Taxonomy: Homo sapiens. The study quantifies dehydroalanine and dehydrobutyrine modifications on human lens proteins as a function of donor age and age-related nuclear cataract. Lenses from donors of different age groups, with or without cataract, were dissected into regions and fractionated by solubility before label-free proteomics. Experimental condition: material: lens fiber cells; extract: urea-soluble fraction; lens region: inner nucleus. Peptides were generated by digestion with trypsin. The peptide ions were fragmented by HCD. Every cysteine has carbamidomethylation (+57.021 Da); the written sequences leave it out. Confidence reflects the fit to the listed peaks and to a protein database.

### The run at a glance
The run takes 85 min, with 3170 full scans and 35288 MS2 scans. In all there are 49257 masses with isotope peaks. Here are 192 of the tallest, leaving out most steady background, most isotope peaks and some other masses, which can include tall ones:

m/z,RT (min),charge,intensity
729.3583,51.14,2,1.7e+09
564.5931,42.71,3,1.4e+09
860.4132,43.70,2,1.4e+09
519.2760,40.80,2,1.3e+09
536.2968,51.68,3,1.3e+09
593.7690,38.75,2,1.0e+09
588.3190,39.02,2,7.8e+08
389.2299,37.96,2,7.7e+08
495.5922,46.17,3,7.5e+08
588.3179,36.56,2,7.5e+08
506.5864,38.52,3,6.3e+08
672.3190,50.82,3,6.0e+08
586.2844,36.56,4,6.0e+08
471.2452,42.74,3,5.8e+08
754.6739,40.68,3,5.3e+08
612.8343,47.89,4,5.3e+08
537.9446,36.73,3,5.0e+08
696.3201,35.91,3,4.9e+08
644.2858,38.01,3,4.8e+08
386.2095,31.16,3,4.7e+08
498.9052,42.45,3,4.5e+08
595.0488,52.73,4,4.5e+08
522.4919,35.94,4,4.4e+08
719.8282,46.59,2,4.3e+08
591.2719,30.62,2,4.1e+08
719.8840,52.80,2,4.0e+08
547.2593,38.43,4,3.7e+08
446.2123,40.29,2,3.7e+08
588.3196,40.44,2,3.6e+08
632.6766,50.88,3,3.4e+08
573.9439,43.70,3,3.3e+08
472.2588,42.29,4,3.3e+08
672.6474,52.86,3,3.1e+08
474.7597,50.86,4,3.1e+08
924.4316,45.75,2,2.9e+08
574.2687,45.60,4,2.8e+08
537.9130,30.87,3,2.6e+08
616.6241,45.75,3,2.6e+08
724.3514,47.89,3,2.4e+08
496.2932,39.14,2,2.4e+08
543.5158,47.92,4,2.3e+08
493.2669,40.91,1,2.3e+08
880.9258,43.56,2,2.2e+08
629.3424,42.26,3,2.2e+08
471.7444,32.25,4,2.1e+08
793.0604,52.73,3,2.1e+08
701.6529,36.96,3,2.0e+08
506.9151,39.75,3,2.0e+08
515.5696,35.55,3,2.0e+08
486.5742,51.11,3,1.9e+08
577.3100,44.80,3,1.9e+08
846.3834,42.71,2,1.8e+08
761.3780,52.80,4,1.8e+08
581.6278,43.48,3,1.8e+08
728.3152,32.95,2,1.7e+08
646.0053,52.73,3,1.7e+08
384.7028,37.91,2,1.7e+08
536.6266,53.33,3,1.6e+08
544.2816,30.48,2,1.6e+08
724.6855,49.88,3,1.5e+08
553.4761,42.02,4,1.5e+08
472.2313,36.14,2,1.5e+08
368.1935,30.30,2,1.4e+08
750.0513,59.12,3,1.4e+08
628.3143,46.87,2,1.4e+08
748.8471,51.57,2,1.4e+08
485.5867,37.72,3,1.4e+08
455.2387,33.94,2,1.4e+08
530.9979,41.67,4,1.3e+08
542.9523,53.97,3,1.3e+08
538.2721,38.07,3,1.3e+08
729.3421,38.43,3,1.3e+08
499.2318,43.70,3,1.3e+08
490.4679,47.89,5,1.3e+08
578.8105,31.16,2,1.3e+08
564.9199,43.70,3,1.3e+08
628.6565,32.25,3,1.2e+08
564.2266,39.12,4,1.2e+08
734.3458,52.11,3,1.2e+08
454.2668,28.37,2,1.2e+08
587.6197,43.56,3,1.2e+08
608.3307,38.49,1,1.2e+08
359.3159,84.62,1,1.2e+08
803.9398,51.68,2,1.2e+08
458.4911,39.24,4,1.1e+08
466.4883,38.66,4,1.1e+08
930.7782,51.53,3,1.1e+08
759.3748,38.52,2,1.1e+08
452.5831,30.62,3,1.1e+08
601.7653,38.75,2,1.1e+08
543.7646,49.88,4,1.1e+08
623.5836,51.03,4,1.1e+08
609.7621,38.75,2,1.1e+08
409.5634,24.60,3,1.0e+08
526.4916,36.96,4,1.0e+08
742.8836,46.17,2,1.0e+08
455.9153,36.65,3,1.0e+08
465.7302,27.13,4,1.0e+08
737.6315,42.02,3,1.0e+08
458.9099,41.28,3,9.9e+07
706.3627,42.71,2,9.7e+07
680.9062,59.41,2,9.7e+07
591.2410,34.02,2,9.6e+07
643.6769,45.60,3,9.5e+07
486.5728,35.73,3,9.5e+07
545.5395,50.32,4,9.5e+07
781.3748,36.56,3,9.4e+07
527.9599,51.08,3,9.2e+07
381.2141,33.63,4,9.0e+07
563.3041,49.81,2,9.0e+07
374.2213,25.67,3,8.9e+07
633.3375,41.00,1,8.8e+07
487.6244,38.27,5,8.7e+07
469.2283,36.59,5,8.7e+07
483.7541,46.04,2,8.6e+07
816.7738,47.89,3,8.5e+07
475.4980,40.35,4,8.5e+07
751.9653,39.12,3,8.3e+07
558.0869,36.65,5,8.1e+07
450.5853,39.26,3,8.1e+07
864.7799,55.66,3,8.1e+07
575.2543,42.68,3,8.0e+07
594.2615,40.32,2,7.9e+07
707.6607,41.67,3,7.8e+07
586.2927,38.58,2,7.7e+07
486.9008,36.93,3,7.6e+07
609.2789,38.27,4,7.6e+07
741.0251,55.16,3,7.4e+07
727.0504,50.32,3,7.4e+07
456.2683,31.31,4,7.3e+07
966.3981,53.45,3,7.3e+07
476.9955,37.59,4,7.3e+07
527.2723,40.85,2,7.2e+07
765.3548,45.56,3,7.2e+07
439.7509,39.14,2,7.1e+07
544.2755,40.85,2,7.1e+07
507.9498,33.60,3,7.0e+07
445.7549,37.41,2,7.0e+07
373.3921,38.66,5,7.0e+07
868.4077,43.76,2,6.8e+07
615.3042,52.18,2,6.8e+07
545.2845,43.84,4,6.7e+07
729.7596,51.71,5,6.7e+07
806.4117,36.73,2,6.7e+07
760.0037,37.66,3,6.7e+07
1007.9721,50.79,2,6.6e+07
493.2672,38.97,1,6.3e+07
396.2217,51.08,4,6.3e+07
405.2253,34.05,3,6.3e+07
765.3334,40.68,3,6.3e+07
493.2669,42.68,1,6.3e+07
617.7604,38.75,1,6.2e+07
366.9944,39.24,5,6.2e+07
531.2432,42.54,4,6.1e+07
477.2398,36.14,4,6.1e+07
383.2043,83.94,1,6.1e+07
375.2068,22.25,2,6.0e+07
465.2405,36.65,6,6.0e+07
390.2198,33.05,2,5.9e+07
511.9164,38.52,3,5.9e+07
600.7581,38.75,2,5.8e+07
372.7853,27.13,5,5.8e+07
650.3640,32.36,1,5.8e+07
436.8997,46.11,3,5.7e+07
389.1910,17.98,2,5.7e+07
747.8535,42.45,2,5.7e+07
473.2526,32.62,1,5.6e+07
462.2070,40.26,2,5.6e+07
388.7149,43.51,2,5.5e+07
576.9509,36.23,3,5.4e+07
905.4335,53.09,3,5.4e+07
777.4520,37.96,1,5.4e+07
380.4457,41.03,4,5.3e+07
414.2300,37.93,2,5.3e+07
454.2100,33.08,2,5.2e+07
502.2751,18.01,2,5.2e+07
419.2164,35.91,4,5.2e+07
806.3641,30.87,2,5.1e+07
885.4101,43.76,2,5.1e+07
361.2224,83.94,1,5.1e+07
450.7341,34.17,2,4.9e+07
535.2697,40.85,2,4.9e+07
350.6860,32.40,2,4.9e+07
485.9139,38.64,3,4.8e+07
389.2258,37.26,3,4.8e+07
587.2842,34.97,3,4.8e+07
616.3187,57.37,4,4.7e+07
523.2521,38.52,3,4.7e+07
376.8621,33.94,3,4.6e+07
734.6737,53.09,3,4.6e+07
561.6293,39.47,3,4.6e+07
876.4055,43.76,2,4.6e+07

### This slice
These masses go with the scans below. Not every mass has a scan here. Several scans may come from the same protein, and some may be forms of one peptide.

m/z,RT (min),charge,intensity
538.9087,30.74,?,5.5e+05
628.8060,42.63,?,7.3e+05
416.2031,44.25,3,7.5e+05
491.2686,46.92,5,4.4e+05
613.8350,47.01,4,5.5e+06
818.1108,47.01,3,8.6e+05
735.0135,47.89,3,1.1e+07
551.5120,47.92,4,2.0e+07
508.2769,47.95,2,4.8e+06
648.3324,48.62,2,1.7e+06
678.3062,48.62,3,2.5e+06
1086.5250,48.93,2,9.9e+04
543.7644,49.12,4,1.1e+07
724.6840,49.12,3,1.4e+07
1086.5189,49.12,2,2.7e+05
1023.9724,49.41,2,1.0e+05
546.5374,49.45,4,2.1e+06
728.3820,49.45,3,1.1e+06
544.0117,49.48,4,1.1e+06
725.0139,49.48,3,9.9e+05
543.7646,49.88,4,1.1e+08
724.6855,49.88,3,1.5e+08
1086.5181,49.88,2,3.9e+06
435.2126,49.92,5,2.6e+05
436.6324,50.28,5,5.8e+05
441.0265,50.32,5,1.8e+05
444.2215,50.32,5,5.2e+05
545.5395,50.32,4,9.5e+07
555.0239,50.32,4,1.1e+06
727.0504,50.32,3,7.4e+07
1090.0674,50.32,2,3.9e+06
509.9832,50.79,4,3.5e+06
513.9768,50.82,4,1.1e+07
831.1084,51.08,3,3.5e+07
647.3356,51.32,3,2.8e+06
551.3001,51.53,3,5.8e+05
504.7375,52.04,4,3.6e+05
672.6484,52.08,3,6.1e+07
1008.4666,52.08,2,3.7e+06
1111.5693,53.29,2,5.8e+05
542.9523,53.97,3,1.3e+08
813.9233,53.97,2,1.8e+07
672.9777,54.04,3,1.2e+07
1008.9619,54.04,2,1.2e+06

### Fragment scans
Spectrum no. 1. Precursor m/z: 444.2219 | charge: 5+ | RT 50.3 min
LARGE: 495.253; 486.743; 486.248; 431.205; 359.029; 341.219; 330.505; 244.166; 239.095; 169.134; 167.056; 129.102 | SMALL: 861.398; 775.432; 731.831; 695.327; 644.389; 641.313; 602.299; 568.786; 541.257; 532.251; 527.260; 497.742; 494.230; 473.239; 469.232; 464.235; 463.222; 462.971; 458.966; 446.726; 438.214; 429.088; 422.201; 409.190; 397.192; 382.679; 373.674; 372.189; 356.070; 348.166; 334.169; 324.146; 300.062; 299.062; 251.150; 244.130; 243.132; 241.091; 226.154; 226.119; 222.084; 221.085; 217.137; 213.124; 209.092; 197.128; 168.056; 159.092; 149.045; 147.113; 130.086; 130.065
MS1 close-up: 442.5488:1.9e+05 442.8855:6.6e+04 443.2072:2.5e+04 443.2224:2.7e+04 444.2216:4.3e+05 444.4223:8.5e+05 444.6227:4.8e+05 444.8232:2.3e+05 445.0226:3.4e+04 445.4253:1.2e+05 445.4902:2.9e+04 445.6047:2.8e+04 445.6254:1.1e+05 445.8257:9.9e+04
Suggested sequence: DKQWHLEGSFPVLATEPPK and a potassium ion in place of a proton (+37.956 Da), position not fixed by the fragments
Confidence in the match: 90%
Ions assigned:
147.113 → y1
244.166 → y2
341.219 → y3
397.192 → y7^2
446.726 → y8^2
495.253 → y9^2
568.786 → y10^2
244.130 → b2
372.189 → b3
695.327 → b5
348.166 → b5^2
469.232 → b7^2
497.742 → b8^2
541.257 → b9^2
129.102 → y1-H2O
130.086 → y1-NH3
226.154 → y2-H2O
438.214 → y8-NH3^2
486.248 → y9-H2O^2
486.743 → y9-NH3^2
226.119 → b2-H2O
532.251 → b9-H2O^2
159.092 → imm. W

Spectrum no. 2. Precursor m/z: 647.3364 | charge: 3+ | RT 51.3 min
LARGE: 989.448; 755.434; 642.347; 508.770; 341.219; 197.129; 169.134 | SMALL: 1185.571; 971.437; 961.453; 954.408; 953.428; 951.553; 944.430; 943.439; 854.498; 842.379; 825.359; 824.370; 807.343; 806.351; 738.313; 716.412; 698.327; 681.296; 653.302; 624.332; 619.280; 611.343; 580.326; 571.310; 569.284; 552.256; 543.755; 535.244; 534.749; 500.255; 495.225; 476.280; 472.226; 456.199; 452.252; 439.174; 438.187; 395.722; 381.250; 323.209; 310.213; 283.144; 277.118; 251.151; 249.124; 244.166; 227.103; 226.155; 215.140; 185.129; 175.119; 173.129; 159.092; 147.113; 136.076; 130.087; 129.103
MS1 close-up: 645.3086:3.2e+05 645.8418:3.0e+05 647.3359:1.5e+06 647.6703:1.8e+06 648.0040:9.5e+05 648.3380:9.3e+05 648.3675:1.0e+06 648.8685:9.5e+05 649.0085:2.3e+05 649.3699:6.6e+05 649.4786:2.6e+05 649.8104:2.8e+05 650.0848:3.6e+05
Against scan 1, the neutral mass is about 277.09 Da lighter. Shared peaks include that scan's y1, y2 and y3.
Suggested sequence: QW[Trp->Kynurenin]HLEGSFPVLATEPPK
Confidence in the match: 85%
Ions assigned:
147.113 → y1
244.166 → y2
341.219 → y3
571.310 → y5
642.347 → y6
755.434 → y7
854.498 → y8
951.553 → y9
476.280 → y9^2
456.199 → b3
569.284 → b4
698.327 → b5
842.379 → b7
989.448 → b8
495.225 → b8^2
543.755 → b9^2
1185.571 → b10
129.103 → y1-H2O
130.087 → y1-NH3
226.155 → y2-H2O
323.209 → y3-H2O
452.252 → y4-H2O
624.332 → y6-H2O
438.187 → b3-H2O
439.174 → b3-NH3
552.256 → b4-NH3
681.296 → b5-NH3
824.370 → b7-H2O
825.359 → b7-NH3
971.437 → b8-H2O
534.749 → b9-H2O^2
535.244 → b9-NH3^2
961.453 → a8
169.134 → internal PV-CO
185.129 → internal LA
197.129 → internal PV
227.103 → internal EP
251.151 → internal HL
310.213 → internal PVL
381.250 → internal PVLA
611.343 → internal PVLATE
159.092 → imm. W

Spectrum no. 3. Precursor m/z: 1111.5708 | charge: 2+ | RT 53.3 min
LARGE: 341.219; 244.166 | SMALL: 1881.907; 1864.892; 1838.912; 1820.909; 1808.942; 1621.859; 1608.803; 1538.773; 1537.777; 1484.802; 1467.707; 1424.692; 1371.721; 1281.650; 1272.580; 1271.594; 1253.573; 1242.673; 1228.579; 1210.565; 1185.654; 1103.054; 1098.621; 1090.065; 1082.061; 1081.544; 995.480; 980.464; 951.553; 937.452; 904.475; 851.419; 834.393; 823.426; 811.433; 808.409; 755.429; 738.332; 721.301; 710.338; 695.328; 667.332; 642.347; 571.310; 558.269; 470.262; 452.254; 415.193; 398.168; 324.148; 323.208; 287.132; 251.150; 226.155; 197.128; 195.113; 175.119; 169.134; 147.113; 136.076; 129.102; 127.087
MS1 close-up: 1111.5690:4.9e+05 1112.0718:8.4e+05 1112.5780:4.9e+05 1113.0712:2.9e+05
Compared with scan 1, the neutral mass is about 5.05 Da heavier. Shared peaks include that scan's y1, y2 and y3.
Suggested sequence: DK[Carbamyl]QWHLEGSFPVLATEPPK
Confidence in the match: 60%
Alternative assignments: [Carbamyl]-DKQWHLEGSFPVLATEPPK (prob. 25%)
Same sequence; the site is what is uncertain.
Ions assigned for the leading candidate:
147.113 → y1
244.166 → y2
341.219 → y3
470.262 → y4
571.310 → y5
642.347 → y6
755.429 → y7
951.553 → y9
1098.621 → y10
1185.654 → y11
1242.673 → y12
1371.721 → y13
1484.802 → y14
1621.859 → y15
811.433 → y15^2
904.475 → y16^2
287.132 → b2
415.193 → b3
738.332 → b5
851.419 → b6
980.464 → b7
1467.707 → b12
1881.907 → b16
129.102 → y1-H2O
226.155 → y2-H2O
323.208 → y3-H2O
452.254 → y4-H2O
398.168 → b3-NH3
721.301 → b5-NH3
834.393 → b6-NH3
1253.573 → b10-H2O
1864.892 → b16-NH3
710.338 → a5
823.426 → a6
1103.054 → precursor-NH3^2
169.134 → internal PV-CO
195.113 → internal PP
197.128 → internal PV
251.150 → internal HL
324.148 → internal WH

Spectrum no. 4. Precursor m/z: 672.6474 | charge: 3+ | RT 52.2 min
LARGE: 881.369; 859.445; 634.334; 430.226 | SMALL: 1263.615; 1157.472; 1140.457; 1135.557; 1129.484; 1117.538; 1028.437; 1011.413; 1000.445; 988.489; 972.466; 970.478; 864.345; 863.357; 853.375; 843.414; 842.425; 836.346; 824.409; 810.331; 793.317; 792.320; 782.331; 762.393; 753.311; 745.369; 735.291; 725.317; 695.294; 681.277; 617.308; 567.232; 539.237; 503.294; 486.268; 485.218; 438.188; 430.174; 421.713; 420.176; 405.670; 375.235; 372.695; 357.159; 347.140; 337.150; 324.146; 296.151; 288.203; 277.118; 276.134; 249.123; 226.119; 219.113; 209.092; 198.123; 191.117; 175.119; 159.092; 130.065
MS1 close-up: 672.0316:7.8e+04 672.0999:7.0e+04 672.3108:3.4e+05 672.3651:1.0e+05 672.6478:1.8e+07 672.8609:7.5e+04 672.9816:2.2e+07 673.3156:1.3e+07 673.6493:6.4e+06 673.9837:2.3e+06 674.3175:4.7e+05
Suggested sequence: HWNEWGAFQ[Deamidated]PQMQSLR
Confidence in the match: 99%
Ions assigned:
175.119 → y1
288.203 → y2
375.235 → y3
503.294 → y4
634.334 → y5
762.393 → y6
859.445 → y7
430.226 → y7^2
988.489 → y8
1135.557 → y9
1263.615 → y11
324.146 → b2
438.188 → b3
567.232 → b4
753.311 → b5
810.331 → b6
405.670 → b6^2
881.369 → b7
1028.437 → b8
1157.472 → b9
486.268 → y4-NH3
617.308 → y5-NH3
745.369 → y6-NH3
372.695 → y6-H2O^2
842.425 → y7-NH3
421.713 → y7-NH3^2
970.478 → y8-H2O
1117.538 → y9-H2O
420.176 → b3-H2O
792.320 → b6-H2O
863.357 → b7-H2O
864.345 → b7-NH3
1011.413 → b8-NH3
1140.457 → b9-NH3
296.151 → a2
539.237 → a4
725.317 → a5
853.375 → a7
1000.445 → a8
1129.484 → a9
191.117 → internal AF-CO
198.123 → internal PQ-CO
219.113 → internal AF
226.119 → internal PQ
249.123 → internal FQ[Deamidated]-CO
276.134 → internal GAF
277.118 → internal FQ[Deamidated]
347.140 → internal MQS
357.159 → internal PQM
430.174 → internal WNE
485.218 → internal PQMQ
159.092 → imm. W

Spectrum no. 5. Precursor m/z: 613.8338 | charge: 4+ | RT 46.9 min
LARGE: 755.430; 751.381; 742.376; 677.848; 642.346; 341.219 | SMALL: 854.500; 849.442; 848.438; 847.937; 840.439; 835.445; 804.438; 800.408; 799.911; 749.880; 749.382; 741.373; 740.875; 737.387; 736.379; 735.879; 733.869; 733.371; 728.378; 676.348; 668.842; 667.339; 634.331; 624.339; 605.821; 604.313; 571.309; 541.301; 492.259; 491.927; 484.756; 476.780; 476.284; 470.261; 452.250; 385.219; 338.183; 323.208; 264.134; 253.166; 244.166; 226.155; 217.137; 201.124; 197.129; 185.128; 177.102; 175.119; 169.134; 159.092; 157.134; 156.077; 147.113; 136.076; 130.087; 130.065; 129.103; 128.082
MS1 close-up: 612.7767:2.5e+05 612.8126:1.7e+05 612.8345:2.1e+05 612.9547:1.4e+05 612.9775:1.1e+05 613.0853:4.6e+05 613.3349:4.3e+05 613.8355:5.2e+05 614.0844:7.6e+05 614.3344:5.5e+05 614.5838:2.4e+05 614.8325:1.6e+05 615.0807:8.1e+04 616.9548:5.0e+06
Relative to scan 2, this peptide measures about 512.32 Da heavier. Recurring here: scan 2's y1, y2, y3, y5, y6, y7, y8 and y9^2. Moved by the same mass, divided by the ion's charge: that scan's b8^2 to 751.381 (b12^2 here), b9^2 to 799.911 (b13^2 here).
Suggested sequence: LRDKQW[Trp->Kynurenin]HLEGSFPVLATEPPK
Confidence in the match: 85%
Ions assigned:
147.113 → y1
244.166 → y2
341.219 → y3
470.261 → y4
571.309 → y5
642.346 → y6
755.430 → y7
854.500 → y8
476.284 → y9^2
728.378 → y19^3
385.219 → b3
484.756 → b7^2
541.301 → b8^2
605.821 → b9^2
634.331 → b10^2
677.848 → b11^2
751.381 → b12^2
799.911 → b13^2
849.442 → b14^2
129.103 → y1-H2O
130.087 → y1-NH3
226.155 → y2-H2O
323.208 → y3-H2O
452.250 → y4-H2O
253.166 → b2-NH3
668.842 → b11-H2O^2
742.376 → b12-H2O^2
840.439 → b14-H2O^2
157.134 → internal LA-CO
169.134 → internal PV-CO
185.128 → internal LA
197.129 → internal PV
159.092 → imm. W
800.408 → b13^2 iso1

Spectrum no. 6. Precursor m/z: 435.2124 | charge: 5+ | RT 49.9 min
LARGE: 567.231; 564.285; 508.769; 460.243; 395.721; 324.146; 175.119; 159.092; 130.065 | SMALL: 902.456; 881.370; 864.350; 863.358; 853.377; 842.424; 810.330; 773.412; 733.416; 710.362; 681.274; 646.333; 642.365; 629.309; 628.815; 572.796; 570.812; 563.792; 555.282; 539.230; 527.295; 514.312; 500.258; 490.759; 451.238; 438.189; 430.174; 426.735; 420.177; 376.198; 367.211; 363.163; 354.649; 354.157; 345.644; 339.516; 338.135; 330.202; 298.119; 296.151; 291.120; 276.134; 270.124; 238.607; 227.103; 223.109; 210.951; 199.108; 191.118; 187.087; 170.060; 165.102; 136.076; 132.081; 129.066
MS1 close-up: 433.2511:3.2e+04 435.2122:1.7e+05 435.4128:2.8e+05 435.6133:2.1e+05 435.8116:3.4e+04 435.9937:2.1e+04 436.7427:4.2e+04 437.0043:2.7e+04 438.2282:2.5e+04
Against scan 4, the neutral mass is about 156.11 Da heavier. Recurring here: scan 4's b2, b3, b4, b6, b7 and y1.
Suggested sequence: HWNEWGAFQPQ[Deamidated]MQSLRR
Confidence in the match: 99%
Ions assigned:
175.119 → y1
330.202 → y5^2
395.721 → y6^2
460.243 → y7^2
508.769 → y8^2
339.516 → y8^3
572.796 → y9^2
646.333 → y10^2
710.362 → y12^2
324.146 → b2
438.189 → b3
567.231 → b4
810.330 → b6
881.370 → b7
514.312 → y4-NH3
642.365 → y5-NH3
773.412 → y6-NH3
902.456 → y7-NH3
451.238 → y7-H2O^2
500.258 → y8-NH3^2
563.792 → y9-H2O^2
564.285 → y9-NH3^2
420.177 → b3-H2O
863.358 → b7-H2O
864.350 → b7-NH3
296.151 → a2
853.377 → a7
129.066 → internal GA
199.108 → internal PQ[Deamidated]-CO
227.103 → internal PQ[Deamidated]
276.134 → internal FQ
430.174 → internal WNE
159.092 → imm. W

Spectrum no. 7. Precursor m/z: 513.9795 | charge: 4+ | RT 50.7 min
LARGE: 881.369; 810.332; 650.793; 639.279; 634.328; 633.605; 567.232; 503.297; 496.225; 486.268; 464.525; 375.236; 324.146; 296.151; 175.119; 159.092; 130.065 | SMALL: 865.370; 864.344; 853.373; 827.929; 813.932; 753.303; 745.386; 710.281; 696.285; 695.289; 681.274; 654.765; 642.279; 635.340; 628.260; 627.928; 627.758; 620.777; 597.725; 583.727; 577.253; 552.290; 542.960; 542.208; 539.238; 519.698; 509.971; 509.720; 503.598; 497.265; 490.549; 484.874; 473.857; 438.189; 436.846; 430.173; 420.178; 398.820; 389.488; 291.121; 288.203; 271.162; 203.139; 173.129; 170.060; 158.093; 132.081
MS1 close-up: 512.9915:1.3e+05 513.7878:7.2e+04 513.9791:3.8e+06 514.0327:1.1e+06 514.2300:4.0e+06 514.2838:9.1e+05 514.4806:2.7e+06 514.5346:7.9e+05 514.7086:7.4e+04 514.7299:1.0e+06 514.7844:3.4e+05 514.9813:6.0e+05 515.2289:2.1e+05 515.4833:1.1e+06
Suggested sequence: not identified

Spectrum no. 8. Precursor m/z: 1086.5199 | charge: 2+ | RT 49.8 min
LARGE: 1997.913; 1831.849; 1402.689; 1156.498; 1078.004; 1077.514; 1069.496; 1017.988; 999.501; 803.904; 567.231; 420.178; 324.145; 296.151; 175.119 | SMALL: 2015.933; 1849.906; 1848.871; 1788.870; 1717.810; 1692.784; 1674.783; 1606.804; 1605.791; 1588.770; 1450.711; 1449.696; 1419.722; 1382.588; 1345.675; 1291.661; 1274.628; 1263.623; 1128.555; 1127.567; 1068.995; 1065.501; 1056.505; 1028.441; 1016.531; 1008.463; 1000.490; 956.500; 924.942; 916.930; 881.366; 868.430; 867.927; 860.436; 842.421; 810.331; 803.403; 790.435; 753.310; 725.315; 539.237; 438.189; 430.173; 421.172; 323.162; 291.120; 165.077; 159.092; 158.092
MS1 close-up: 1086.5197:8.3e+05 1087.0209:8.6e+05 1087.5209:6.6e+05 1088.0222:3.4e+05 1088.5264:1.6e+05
Same neutral mass as scan 6, in a different charge state and at about the same time. Shared peaks include that scan's b2, b3, b4, b6, b7 and y1.
Suggested sequence: HWNEWGAFQPQ[Deamidated]MQSLRR
Confidence in the match: 95%
Ions assigned:
175.119 → y1
790.435 → y6
1016.531 → y8
1291.661 → y10
1419.722 → y12
1605.791 → y13
803.403 → y13^2
867.927 → y14^2
1848.871 → y15
924.942 → y15^2
1017.988 → y16^2
324.145 → b2
438.189 → b3
567.231 → b4
753.310 → b5
810.331 → b6
881.366 → b7
1028.441 → b8
1156.498 → b9
1382.588 → b11
1997.913 → b16
158.092 → y1-NH3
999.501 → y8-NH3
1127.567 → y9-NH3
1274.628 → y10-NH3
1345.675 → y11-NH3
1402.689 → y12-NH3
1588.770 → y13-NH3
1717.810 → y14-NH3
1831.849 → y15-NH3
420.178 → b3-H2O
296.151 → a2
539.237 → a4
725.315 → a5
1077.514 → precursor-H2O^2
1078.004 → precursor-NH3^2
430.173 → internal WNE
159.092 → imm. W
803.904 → y13^2 iso1
868.430 → y14^2 iso1
1606.804 → y13 iso1

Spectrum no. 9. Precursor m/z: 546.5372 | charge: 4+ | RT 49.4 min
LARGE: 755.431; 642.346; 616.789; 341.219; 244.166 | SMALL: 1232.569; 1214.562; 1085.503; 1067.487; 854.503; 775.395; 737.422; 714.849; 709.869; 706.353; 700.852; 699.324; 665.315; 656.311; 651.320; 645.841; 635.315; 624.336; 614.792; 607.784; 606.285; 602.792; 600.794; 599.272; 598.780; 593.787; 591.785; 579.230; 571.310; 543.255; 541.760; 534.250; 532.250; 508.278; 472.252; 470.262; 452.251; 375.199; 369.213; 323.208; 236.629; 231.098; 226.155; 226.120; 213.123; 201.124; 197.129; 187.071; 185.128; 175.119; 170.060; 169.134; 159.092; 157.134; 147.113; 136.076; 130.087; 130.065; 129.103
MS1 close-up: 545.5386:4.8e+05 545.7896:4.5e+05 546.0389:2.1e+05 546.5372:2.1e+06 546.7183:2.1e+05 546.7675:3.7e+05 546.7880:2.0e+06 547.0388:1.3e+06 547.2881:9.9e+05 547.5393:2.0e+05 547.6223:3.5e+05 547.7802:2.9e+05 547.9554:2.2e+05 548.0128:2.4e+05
Compared with scan 2, the neutral mass is about 243.13 Da heavier. Shared peaks include scan 2's y1, y2, y3, y5, y6, y7 and y8. Shifted by that mass, divided by the ion's charge: scan 2's b3 to 699.324 (b5 here), b7 to 1085.503 (b9 here), b8 to 1232.569 (b10 here), b8^2 to 616.789 (b10^2 here), b9^2 to 665.315 (b11^2 here).
Suggested sequence: DKQW[Trp->Kynurenin]HLEGSFPVLATEPPK
Confidence in the match: 85%
Ions assigned:
147.113 → y1
244.166 → y2
341.219 → y3
470.262 → y4
571.310 → y5
642.346 → y6
755.431 → y7
854.503 → y8
699.324 → b5
1085.503 → b9
543.255 → b9^2
1232.569 → b10
616.789 → b10^2
665.315 → b11^2
714.849 → b12^2
129.103 → y1-H2O
130.087 → y1-NH3
226.155 → y2-H2O
323.208 → y3-H2O
452.251 → y4-H2O
624.336 → y6-H2O
737.422 → y7-H2O
369.213 → y7-H2O^2
226.120 → b2-H2O
1067.487 → b9-H2O
534.250 → b9-H2O^2
1214.562 → b10-H2O
607.784 → b10-H2O^2
656.311 → b11-H2O^2
157.134 → internal LA-CO
169.134 → internal PV-CO
185.128 → internal LA
187.071 → internal EG
197.129 → internal PV
231.098 → internal TE
159.092 → imm. W

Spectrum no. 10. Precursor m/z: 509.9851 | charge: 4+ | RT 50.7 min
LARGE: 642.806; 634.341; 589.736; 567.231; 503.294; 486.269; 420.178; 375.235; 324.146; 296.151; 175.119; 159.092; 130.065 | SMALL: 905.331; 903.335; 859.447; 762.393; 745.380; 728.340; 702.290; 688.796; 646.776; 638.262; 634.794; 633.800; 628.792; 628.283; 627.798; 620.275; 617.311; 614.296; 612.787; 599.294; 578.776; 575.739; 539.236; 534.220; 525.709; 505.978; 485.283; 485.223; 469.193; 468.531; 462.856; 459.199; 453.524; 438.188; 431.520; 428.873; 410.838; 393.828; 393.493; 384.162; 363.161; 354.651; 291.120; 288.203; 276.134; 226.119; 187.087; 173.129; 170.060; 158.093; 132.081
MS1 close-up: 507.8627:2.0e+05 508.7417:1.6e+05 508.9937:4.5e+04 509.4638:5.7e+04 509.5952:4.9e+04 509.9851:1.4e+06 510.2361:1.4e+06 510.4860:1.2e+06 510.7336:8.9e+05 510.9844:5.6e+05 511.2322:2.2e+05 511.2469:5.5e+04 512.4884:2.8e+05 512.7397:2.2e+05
Suggested sequence: not identified

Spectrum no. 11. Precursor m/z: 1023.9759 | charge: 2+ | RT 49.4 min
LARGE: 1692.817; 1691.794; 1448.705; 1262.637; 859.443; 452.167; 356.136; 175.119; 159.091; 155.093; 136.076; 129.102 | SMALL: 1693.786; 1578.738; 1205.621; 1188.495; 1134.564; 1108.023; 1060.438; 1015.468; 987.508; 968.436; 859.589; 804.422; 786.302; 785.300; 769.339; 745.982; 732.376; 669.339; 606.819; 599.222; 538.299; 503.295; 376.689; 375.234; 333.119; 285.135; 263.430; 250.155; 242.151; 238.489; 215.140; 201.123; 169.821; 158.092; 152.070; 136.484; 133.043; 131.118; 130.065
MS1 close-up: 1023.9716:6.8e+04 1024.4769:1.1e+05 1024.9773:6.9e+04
Compared with scan 4, this peptide measures about 31.02 Da heavier. The peaks in common include scan 4's y1, y3, y4 and y7. Moved by the same mass: scan 4's b9 to 1188.495.
Suggested sequence: HW[Dioxidation]NEWGAFQPQMQSLR
Confidence in the match: 90%
Ions assigned:
175.119 → y1
375.234 → y3
503.295 → y4
859.443 → y7
987.508 → y8
1134.564 → y9
1205.621 → y10
1262.637 → y11
1448.705 → y12
1691.794 → y14
356.136 → b2
599.222 → b4
785.300 → b5
1060.438 → b8
1188.495 → b9
158.092 → y1-NH3
452.167 → b3-H2O
1015.468 → precursor-NH3^2
201.123 → internal SL
333.119 → internal W[Dioxidation]N
159.091 → imm. W

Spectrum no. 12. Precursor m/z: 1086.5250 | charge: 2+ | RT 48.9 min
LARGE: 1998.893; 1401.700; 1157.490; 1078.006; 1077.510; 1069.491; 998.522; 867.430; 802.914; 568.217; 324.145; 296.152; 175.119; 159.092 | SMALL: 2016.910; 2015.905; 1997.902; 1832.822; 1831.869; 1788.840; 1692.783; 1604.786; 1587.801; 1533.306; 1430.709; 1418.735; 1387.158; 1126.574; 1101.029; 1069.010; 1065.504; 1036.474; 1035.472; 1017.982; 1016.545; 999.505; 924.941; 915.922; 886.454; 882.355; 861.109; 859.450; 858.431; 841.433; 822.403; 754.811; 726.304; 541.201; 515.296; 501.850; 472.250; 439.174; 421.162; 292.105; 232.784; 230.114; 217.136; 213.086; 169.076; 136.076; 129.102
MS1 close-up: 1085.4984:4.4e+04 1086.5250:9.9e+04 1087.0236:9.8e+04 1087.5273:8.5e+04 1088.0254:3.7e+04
Same precursor as scan 8. A modification may sit on another residue here, which would move the fragments between the two sites. Shared peaks include scan 8's b2, b16, y1, y15^2 and y16^2.
Suggested sequence: HWN[Deamidated]EWGAFQPQMQSLRR
Confidence in the match: 99%
Ions assigned:
175.119 → y1
1418.735 → y12
1604.786 → y13
802.914 → y13^2
867.430 → y14^2
924.941 → y15^2
1017.982 → y16^2
324.145 → b2
439.174 → b3
568.217 → b4
882.355 → b7
1157.490 → b9
1997.902 → b16
998.522 → y8-NH3
1126.574 → y9-NH3
1401.700 → y12-NH3
1587.801 → y13-NH3
858.431 → y14-H2O^2
1831.869 → y15-NH3
421.162 → b3-H2O
296.152 → a2
1077.510 → precursor-H2O^2
1078.006 → precursor-NH3^2
159.092 → imm. W
1998.893 → b16 iso1

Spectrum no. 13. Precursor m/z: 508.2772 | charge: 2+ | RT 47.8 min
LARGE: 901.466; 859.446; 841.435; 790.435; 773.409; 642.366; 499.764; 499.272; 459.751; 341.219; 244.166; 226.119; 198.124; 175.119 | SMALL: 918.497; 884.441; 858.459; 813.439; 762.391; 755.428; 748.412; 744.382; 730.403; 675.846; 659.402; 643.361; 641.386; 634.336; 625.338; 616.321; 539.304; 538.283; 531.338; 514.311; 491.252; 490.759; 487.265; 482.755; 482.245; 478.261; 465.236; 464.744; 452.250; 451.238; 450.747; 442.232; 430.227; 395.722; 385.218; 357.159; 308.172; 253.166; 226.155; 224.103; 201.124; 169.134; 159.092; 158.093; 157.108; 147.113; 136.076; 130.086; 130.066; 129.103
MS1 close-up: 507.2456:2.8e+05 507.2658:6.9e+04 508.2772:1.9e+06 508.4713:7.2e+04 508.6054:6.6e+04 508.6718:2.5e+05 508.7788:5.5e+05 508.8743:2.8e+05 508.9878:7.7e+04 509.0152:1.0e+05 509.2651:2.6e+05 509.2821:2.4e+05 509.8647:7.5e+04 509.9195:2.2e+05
Relative to scan 8, the neutral mass is about 1156.49 Da lighter. The peaks in common include scan 8's y1 and y6. Moved by the same mass: scan 8's b16 to 841.435 (b7 here).
Suggested sequence: PQMQSLRR
Confidence in the match: 99%
Ions assigned:
175.119 → y1
531.338 → y4
659.402 → y5
790.435 → y6
395.722 → y6^2
918.497 → y7
459.751 → y7^2
226.119 → b2
357.159 → b3
841.435 → b7
157.108 → y1-H2O
158.093 → y1-NH3
514.311 → y4-NH3
641.386 → y5-H2O
642.366 → y5-NH3
773.409 → y6-NH3
901.466 → y7-NH3
450.747 → y7-H2O^2
451.238 → y7-NH3^2
198.124 → a2
813.439 → a7
499.272 → precursor-H2O^2
499.764 → precursor-NH3^2
201.124 → internal SL

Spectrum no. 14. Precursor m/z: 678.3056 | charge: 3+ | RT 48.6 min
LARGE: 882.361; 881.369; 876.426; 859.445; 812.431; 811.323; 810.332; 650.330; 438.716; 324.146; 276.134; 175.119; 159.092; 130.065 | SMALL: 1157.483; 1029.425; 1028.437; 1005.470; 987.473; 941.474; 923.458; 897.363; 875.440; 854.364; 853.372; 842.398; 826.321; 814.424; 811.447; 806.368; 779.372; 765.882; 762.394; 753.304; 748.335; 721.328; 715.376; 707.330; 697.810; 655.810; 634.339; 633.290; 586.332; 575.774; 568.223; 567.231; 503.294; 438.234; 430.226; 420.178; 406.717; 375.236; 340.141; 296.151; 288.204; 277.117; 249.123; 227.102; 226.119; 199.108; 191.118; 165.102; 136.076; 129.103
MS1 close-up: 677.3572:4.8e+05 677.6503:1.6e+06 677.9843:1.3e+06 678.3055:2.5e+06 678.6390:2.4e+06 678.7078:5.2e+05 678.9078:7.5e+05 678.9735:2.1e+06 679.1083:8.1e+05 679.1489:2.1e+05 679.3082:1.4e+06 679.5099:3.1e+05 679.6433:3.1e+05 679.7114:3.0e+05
Against scan 4, the neutral mass is about 16.97 Da heavier. Recurring here: that scan's b6, b7, b8, b9, y1, y2, y3 and y4. Moved by the same mass, divided by the ion's charge: that scan's y6 to 779.372, y7 to 876.426, y7^2 to 438.716, y8 to 1005.470.
Suggested sequence: HWNEWGAFQ[Deamidated]PQ[Deamidated]M[Oxidation]QSLR
Confidence in the match: 98%
Ions assigned:
175.119 → y1
288.204 → y2
375.236 → y3
503.294 → y4
650.330 → y5
779.372 → y6
876.426 → y7
438.716 → y7^2
1005.470 → y8
324.146 → b2
567.231 → b4
753.304 → b5
810.332 → b6
881.369 → b7
1028.437 → b8
1157.483 → b9
586.332 → y5-CH4SO
715.376 → y6-CH4SO
812.431 → y7-CH4SO
406.717 → y7-CH4SO^2
941.474 → y8-CH4SO
420.178 → b3-H2O
296.151 → a2
853.372 → a7
199.108 → internal Q[Deamidated]P-CO
227.102 → internal Q[Deamidated]P
249.123 → internal FQ[Deamidated]-CO
276.134 → internal GAF
277.117 → internal FQ[Deamidated]
159.092 → imm. W

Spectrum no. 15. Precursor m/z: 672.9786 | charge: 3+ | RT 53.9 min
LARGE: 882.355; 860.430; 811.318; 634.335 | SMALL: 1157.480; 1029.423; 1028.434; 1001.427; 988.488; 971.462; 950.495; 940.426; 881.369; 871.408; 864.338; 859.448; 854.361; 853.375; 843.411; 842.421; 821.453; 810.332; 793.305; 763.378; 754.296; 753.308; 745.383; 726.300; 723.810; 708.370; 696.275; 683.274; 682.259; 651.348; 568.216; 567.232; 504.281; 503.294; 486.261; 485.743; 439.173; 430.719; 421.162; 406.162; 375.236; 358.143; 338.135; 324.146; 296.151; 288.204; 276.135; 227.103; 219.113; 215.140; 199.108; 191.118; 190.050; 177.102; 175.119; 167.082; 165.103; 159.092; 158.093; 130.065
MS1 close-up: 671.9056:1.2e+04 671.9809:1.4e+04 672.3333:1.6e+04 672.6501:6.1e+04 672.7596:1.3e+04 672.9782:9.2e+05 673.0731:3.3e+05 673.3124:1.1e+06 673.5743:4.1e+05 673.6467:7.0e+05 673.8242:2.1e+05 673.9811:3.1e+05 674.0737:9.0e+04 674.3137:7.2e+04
Against scan 4, this peptide measures about 0.99 Da heavier. The peaks in common include scan 4's b2, b9, y1, y2, y3, y4, y5 and y8. Shifted by that mass, divided by the ion's charge: scan 4's b3 to 439.173, b4 to 568.216, b5 to 754.296, b6 to 811.318, b6^2 to 406.162.
Suggested sequence: HWN[Deamidated]EWGAFQPQ[Deamidated]MQSLR
Confidence in the match: 98%
Ions assigned:
175.119 → y1
288.204 → y2
375.236 → y3
503.294 → y4
634.335 → y5
763.378 → y6
860.430 → y7
430.719 → y7^2
988.488 → y8
940.426 → y15^2
324.146 → b2
439.173 → b3
568.216 → b4
754.296 → b5
811.318 → b6
406.162 → b6^2
882.355 → b7
1029.423 → b8
1157.480 → b9
158.093 → y1-NH3
842.421 → y7-H2O
843.411 → y7-NH3
971.462 → y8-NH3
485.743 → y8-H2O^2
421.162 → b3-H2O
793.305 → b6-H2O
864.338 → b7-H2O
296.151 → a2
726.300 → a5
854.361 → a7
1001.427 → a8
191.118 → internal AF-CO
199.108 → internal PQ[Deamidated]-CO
219.113 → internal AF
227.103 → internal PQ[Deamidated]
276.135 → internal FQ
358.143 → internal PQ[Deamidated]M
159.092 → imm. W

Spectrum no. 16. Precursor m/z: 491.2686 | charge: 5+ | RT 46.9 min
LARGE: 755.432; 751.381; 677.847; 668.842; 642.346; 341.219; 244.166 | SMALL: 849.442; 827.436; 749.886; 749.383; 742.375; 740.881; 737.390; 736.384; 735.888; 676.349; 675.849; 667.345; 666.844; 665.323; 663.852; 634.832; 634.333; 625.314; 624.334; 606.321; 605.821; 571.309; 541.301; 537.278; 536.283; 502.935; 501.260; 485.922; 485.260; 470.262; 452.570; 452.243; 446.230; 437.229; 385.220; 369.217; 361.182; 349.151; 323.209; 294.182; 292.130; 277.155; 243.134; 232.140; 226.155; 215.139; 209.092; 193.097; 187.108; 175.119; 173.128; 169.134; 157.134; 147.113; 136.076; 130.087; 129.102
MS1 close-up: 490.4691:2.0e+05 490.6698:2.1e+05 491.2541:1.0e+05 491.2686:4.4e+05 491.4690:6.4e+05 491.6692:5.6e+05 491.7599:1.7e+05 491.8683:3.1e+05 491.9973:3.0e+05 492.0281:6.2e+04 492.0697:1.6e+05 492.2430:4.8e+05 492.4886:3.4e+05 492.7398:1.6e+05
The same neutral mass as scan 5, at another charge and at about the same time. The peaks in common include scan 5's b14^2, y1, y2, y3, y4, y5, y6 and y7.
Suggested sequence: LRDKQW[Trp->Kynurenin]HLEGSFPVLATEPPK
Confidence in the match: 85%
Ions assigned:
147.113 → y1
244.166 → y2
341.219 → y3
470.262 → y4
571.309 → y5
642.346 → y6
755.432 → y7
385.220 → b3
541.301 → b8^2
605.821 → b9^2
634.333 → b10^2
677.847 → b11^2
751.381 → b12^2
501.260 → b12^3
849.442 → b14^2
129.102 → y1-H2O
130.087 → y1-NH3
226.155 → y2-H2O
323.209 → y3-H2O
277.155 → y5-H2O^2
625.314 → y6-NH3
369.217 → y7-H2O^2
668.842 → b11-H2O^2
742.375 → b12-H2O^2
215.139 → internal LE-CO
243.134 → internal LE
292.130 → internal GSF
606.321 → b9^2 iso1
634.832 → b10^2 iso1

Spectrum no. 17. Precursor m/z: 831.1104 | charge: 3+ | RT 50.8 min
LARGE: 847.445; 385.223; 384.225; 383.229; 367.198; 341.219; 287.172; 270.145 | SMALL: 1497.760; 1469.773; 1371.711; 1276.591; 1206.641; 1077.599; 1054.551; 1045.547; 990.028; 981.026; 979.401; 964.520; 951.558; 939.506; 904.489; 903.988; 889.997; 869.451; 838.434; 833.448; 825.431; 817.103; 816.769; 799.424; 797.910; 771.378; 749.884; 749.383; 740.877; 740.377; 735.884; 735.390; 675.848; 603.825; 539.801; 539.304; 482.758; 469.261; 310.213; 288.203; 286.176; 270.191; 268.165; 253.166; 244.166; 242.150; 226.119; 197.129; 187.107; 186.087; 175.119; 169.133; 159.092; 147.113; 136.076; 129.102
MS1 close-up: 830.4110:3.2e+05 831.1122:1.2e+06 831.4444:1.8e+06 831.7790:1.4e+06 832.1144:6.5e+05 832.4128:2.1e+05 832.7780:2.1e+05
Suggested sequence: unidentified

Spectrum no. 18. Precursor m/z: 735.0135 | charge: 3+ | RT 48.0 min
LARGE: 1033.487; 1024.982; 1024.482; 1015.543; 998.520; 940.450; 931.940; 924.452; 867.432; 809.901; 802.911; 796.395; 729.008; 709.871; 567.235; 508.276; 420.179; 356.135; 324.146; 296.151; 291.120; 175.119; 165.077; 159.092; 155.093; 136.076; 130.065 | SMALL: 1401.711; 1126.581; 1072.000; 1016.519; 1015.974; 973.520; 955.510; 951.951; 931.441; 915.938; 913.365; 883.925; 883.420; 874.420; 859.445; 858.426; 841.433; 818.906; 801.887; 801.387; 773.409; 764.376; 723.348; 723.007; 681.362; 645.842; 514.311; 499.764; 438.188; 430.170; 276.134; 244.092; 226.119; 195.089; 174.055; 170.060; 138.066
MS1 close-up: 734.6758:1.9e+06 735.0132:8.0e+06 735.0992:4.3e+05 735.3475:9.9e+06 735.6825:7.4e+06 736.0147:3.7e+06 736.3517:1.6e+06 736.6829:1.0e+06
Relative to scan 12, this peptide measures about 30.98 Da heavier. Recurring here: scan 12's b2 and y1. Shifted by that mass, divided by the ion's charge: scan 12's y15^2 to 940.450, y16^2 to 1033.487.
Suggested sequence: HWNEW[Dioxidation]GAFQPQMQSLRR
Confidence in the match: 90%
Ions assigned:
175.119 → y1
1015.543 → y8
508.276 → y8^2
645.842 → y10^2
681.362 → y11^2
709.871 → y12^2
818.906 → y13^2
883.420 → y14^2
940.450 → y15^2
1033.487 → y16^2
324.146 → b2
438.188 → b3
567.235 → b4
913.365 → b7
514.311 → y4-NH3
773.409 → y6-NH3
998.520 → y8-NH3
499.764 → y8-NH3^2
1126.581 → y9-NH3
1401.711 → y12-NH3
809.901 → y13-H2O^2
874.420 → y14-H2O^2
931.441 → y15-H2O^2
931.940 → y15-NH3^2
1024.482 → y16-H2O^2
1024.982 → y16-NH3^2
420.179 → b3-H2O
296.151 → a2
729.008 → precursor-H2O^3
226.119 → internal QP
244.092 → internal NE
276.134 → internal FQ
430.170 → internal WNE
159.092 → imm. W
883.925 → y14^2 iso1

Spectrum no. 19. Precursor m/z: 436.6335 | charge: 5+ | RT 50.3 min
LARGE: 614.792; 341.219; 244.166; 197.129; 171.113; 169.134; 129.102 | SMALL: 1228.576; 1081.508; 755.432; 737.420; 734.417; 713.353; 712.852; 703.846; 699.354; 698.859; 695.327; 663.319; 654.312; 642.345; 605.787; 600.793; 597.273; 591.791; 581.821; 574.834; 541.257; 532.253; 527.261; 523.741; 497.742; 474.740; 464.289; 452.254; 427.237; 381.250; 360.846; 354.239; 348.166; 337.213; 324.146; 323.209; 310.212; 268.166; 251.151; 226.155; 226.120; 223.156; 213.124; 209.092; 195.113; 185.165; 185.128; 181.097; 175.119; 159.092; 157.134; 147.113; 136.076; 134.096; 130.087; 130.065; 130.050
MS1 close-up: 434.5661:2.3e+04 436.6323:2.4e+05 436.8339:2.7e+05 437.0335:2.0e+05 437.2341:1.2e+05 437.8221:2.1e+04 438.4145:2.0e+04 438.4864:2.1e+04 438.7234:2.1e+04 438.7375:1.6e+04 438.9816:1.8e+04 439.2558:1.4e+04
Against scan 9, this peptide measures about 3.99 Da lighter. The peaks in common include that scan's y1, y2, y3, y6 and y7. Shifted by that mass, divided by the ion's charge: scan 9's b5 to 695.327, b9 to 1081.508, b9^2 to 541.257, b10 to 1228.576, b10^2 to 614.792.
Suggested sequence: DKQWHLEGSFPVLATEPPK
Confidence in the match: 99%
Ions assigned:
147.113 → y1
244.166 → y2
341.219 → y3
171.113 → y3^2
642.345 → y6
755.432 → y7
695.327 → b5
348.166 → b5^2
497.742 → b8^2
1081.508 → b9
541.257 → b9^2
1228.576 → b10
614.792 → b10^2
663.319 → b11^2
712.852 → b12^2
129.102 → y1-H2O
130.087 → y1-NH3
226.155 → y2-H2O
323.209 → y3-H2O
452.254 → y4-H2O
737.420 → y7-H2O
226.120 → b2-H2O
532.253 → b9-H2O^2
605.787 → b10-H2O^2
654.312 → b11-H2O^2
703.846 → b12-H2O^2
157.134 → internal LA-CO
169.134 → internal PV-CO
185.128 → internal LA
195.113 → internal PP
197.129 → internal PV
223.156 → internal HL-CO
251.151 → internal HL
310.212 → internal PVL
324.146 → internal WH
381.250 → internal PVLA
159.092 → imm. W
713.353 → b12^2 iso1

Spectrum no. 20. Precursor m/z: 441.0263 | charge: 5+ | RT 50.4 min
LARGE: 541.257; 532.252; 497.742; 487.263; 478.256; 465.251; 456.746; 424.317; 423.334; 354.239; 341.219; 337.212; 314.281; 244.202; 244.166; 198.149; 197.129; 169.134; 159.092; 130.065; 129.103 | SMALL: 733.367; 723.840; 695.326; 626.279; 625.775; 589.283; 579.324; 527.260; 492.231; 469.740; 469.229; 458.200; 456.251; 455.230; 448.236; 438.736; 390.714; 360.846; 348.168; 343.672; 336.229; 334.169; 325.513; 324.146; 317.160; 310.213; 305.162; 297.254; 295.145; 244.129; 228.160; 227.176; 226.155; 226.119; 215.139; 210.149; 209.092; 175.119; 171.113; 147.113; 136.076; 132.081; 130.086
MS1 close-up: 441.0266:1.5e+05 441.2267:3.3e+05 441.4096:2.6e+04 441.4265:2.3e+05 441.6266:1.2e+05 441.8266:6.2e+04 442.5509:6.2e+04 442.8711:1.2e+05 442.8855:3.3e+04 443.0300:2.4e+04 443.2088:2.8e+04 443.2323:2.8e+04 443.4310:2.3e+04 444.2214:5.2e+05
Suggested sequence: unidentified

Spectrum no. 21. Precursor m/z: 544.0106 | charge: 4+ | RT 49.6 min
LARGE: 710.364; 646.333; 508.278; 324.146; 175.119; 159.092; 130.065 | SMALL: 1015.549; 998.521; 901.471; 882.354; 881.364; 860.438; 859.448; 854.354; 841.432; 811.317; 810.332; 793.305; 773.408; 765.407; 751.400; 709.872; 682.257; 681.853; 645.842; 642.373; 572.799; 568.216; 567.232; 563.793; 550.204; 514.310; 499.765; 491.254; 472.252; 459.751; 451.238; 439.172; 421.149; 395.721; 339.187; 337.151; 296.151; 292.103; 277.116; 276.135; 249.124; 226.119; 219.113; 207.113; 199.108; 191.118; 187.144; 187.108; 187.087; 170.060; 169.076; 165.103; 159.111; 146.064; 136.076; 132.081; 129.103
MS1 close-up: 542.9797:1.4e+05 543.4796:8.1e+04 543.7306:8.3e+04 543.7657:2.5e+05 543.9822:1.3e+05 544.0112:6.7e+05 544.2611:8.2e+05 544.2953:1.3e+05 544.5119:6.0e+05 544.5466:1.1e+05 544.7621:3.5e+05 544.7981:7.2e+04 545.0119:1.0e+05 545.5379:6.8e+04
Compared with scan 12, the neutral mass is about 0.98 Da heavier. The peaks in common include scan 12's b2, b3, b4, b7 and y1.
Suggested sequence: HWN[Deamidated]EWGAFQ[Deamidated]PQMQSLRR
Confidence in the match: 99%
Ions assigned:
175.119 → y1
395.721 → y6^2
459.751 → y7^2
1015.549 → y8
508.278 → y8^2
339.187 → y8^3
572.799 → y9^2
646.333 → y10^2
681.853 → y11^2
710.364 → y12^2
324.146 → b2
439.172 → b3
568.216 → b4
811.317 → b6
882.354 → b7
514.310 → y4-NH3
642.373 → y5-NH3
773.408 → y6-NH3
901.471 → y7-NH3
451.238 → y7-NH3^2
998.521 → y8-NH3
499.765 → y8-NH3^2
563.793 → y9-H2O^2
550.204 → b4-H2O
793.305 → b6-H2O
296.151 → a2
854.354 → a7
191.118 → internal AF-CO
219.113 → internal AF
226.119 → internal PQ
249.124 → internal FQ[Deamidated]-CO
276.135 → internal GAF
277.116 → internal FQ[Deamidated]
159.092 → imm. W

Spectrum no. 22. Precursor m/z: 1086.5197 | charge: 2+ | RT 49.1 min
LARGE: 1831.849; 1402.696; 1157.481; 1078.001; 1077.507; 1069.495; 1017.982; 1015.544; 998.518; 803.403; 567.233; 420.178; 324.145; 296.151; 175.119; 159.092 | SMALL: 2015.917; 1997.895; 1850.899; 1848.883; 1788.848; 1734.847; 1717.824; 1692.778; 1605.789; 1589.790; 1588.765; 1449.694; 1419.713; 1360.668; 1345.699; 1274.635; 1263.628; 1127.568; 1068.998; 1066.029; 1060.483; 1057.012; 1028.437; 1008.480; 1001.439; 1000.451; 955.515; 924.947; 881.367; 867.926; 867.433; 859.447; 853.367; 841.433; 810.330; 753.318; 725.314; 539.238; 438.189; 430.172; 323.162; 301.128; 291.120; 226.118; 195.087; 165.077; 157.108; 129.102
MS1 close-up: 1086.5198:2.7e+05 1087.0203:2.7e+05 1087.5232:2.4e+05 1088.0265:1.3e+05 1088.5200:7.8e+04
Same precursor as scan 8. A modification may sit on another residue here, which would move the fragments between the two sites. Shared peaks include scan 8's y1, y12, y13, y13^2, y14^2, y15, y15^2 and y16^2.
Suggested sequence: HWNEWGAFQ[Deamidated]PQMQSLRR
Confidence in the match: 99%
Ions assigned:
175.119 → y1
1015.544 → y8
1419.713 → y12
1605.789 → y13
803.403 → y13^2
1734.847 → y14
867.926 → y14^2
1848.883 → y15
924.947 → y15^2
1017.982 → y16^2
324.145 → b2
438.189 → b3
567.233 → b4
753.318 → b5
810.330 → b6
881.367 → b7
1028.437 → b8
1157.481 → b9
1997.895 → b16
157.108 → y1-H2O
998.518 → y8-NH3
1127.568 → y9-NH3
1274.635 → y10-NH3
1402.696 → y12-NH3
1588.765 → y13-NH3
1717.824 → y14-NH3
1831.849 → y15-NH3
420.178 → b3-H2O
296.151 → a2
539.238 → a4
725.314 → a5
1077.507 → precursor-H2O^2
1078.001 → precursor-NH3^2
226.118 → internal PQ
301.128 → internal WN
430.172 → internal WNE
159.092 → imm. W

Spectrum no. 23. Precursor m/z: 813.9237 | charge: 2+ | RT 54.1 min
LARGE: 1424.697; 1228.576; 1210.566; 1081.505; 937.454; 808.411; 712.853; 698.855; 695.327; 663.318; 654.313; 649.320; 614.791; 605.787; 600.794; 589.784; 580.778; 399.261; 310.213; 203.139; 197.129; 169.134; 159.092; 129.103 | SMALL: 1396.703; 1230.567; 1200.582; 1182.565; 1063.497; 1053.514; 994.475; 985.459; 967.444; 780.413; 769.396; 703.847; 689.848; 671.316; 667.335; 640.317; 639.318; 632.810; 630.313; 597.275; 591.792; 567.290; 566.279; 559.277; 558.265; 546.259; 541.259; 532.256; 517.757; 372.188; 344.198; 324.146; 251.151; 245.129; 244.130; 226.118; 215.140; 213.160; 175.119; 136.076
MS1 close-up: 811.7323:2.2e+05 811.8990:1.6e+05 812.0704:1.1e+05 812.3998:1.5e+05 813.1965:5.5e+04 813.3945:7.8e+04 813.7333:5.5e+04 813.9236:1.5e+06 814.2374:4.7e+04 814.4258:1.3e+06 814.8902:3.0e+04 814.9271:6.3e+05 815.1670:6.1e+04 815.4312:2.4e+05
Against scan 19, the neutral mass is about 552.30 Da lighter. Recurring here: scan 19's b5, b9, b9^2, b10, b10^2, b11^2 and b12^2. Shifted by that mass: that scan's y7 to 203.139 (y2 here).
Suggested sequence: DKQWHLEGSFPVLA
Confidence in the match: 99%
Ions assigned:
203.139 → y2
399.261 → y4
244.130 → b2
372.188 → b3
558.265 → b4
695.327 → b5
808.411 → b6
937.454 → b7
994.475 → b8
1081.505 → b9
541.259 → b9^2
1228.576 → b10
614.791 → b10^2
663.318 → b11^2
1424.697 → b12
712.853 → b12^2
769.396 → b13^2
226.118 → b2-H2O
1063.497 → b9-H2O
532.256 → b9-H2O^2
1210.566 → b10-H2O
605.787 → b10-H2O^2
654.313 → b11-H2O^2
703.847 → b12-H2O^2
667.335 → a5
780.413 → a6
1053.514 → a9
1200.582 → a10
1396.703 → a12
169.134 → internal PV-CO
197.129 → internal PV
213.160 → internal VL
245.129 → internal FP
251.151 → internal HL
310.213 → internal PVL
324.146 → internal WH
344.198 → internal FPV
159.092 → imm. W

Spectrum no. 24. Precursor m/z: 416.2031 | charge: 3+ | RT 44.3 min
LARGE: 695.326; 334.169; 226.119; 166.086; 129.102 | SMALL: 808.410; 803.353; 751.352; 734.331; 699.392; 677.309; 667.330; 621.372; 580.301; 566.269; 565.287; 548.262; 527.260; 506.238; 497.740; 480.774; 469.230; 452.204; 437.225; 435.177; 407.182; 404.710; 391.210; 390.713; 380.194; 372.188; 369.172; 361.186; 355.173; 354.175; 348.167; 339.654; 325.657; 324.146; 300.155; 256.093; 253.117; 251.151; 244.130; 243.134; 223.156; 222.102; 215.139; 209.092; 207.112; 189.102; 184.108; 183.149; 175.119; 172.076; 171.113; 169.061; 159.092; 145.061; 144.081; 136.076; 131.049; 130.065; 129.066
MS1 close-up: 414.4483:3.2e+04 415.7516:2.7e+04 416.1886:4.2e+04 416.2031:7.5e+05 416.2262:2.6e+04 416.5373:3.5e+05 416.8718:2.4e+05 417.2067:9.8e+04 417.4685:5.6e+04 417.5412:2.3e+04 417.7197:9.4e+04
Relative to scan 23, the neutral mass is about 380.25 Da lighter. Shared peaks include scan 23's b2, b3, b5 and b6.
Suggested sequence: DKQWHLEGSF
Confidence in the match: 99%
Ions assigned:
166.086 → y1
253.117 → y2
244.130 → b2
372.188 → b3
695.326 → b5
348.167 → b5^2
808.410 → b6
404.710 → b6^2
469.230 → b7^2
497.740 → b8^2
226.119 → b2-H2O
354.175 → b3-H2O
677.309 → b5-H2O
339.654 → b5-NH3^2
667.330 → a5
300.155 → internal LEG
380.194 → internal HLE
452.204 → internal QWH
565.287 → internal QWHL
566.269 → internal WHLE
580.301 → internal KQWH
159.092 → imm. W

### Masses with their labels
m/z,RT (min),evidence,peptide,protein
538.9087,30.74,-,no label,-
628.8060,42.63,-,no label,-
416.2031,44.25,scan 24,DKQWHLEGSF,CRYBB1
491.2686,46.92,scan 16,LRDKQW[Trp->Kynurenin]HLEGSFPVLATEPPK,CRYBB1
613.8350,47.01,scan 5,LRDKQW[Trp->Kynurenin]HLEGSFPVLATEPPK,CRYBB1
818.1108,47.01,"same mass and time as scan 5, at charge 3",LRDKQW[Trp->Kynurenin]HLEGSFPVLATEPPK,CRYBB1
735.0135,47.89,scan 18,HWNEW[Dioxidation]GAFQPQMQSLRR,CRYBB1
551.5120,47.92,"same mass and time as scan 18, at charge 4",HWNEW[Dioxidation]GAFQPQMQSLRR,CRYBB1
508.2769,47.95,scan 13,PQMQSLRR,CRYBB1
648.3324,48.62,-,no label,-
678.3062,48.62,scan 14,HWNEWGAFQ[Deamidated]PQ[Deamidated]M[Oxidation]QSLR,CRYBB1
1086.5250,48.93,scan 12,HWN[Deamidated]EWGAFQPQMQSLRR,CRYBB1
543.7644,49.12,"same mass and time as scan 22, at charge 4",HWNEWGAFQ[Deamidated]PQMQSLRR,CRYBB1
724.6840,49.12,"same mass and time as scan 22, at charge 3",HWNEWGAFQ[Deamidated]PQMQSLRR,CRYBB1
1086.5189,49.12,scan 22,HWNEWGAFQ[Deamidated]PQMQSLRR,CRYBB1
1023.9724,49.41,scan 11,HW[Dioxidation]NEWGAFQPQMQSLR,CRYBB1
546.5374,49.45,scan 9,DKQW[Trp->Kynurenin]HLEGSFPVLATEPPK,CRYBB1
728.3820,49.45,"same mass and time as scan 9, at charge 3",DKQW[Trp->Kynurenin]HLEGSFPVLATEPPK,CRYBB1
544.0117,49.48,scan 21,HWN[Deamidated]EWGAFQ[Deamidated]PQMQSLRR,CRYBB1
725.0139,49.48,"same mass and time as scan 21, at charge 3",HWN[Deamidated]EWGAFQ[Deamidated]PQMQSLRR,CRYBB1
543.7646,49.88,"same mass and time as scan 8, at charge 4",HWNEWGAFQPQ[Deamidated]MQSLRR,CRYBB1
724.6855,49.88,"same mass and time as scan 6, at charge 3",HWNEWGAFQPQ[Deamidated]MQSLRR,CRYBB1
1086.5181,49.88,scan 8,HWNEWGAFQPQ[Deamidated]MQSLRR,CRYBB1
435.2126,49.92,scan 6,HWNEWGAFQPQ[Deamidated]MQSLRR,CRYBB1
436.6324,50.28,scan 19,DKQWHLEGSFPVLATEPPK,CRYBB1
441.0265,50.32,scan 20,no label,-
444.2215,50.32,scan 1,DKQWHLEGSFPVLATEPPK + a potassium ion in place of a proton (+37.956 Da) (site open),CRYBB1
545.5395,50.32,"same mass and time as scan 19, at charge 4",DKQWHLEGSFPVLATEPPK,CRYBB1
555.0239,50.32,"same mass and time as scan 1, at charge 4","DKQWHLEGSFPVLATEPPK plus a potassium ion in place of a proton (+37.956 Da), site not determined",CRYBB1
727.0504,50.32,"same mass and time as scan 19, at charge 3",DKQWHLEGSFPVLATEPPK,CRYBB1
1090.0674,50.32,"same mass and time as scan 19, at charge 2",DKQWHLEGSFPVLATEPPK,CRYBB1
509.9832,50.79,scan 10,no label,-
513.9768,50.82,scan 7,no label,-
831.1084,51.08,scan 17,no label,-
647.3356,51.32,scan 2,QW[Trp->Kynurenin]HLEGSFPVLATEPPK,CRYBB1
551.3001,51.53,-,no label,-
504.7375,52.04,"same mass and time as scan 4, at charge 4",HWNEWGAFQ[Deamidated]PQMQSLR,CRYBB1
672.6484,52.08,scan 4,HWNEWGAFQ[Deamidated]PQMQSLR,CRYBB1
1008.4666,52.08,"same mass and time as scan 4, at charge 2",HWNEWGAFQ[Deamidated]PQMQSLR,CRYBB1
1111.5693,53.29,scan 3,DK[Carbamyl]QWHLEGSFPVLATEPPK (site uncertain),CRYBB1
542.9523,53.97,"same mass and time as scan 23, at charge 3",DKQWHLEGSFPVLA,CRYBB1
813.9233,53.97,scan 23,DKQWHLEGSFPVLA,CRYBB1
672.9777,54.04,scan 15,HWN[Deamidated]EWGAFQPQ[Deamidated]MQSLR,CRYBB1
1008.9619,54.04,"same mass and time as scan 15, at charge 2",HWN[Deamidated]EWGAFQPQ[Deamidated]MQSLR,CRYBB1

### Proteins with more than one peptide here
- Scans 1, 2, 3, 4, 5, 6, 8, 9, 11, 12, 13, 14, 15, 16, 18, 19, 21, 22, 23 and 24: 8 peptides of Beta-crystallin B1 (CRYBB1, P53674). These scans cover residues 215-252 of its 252 residues.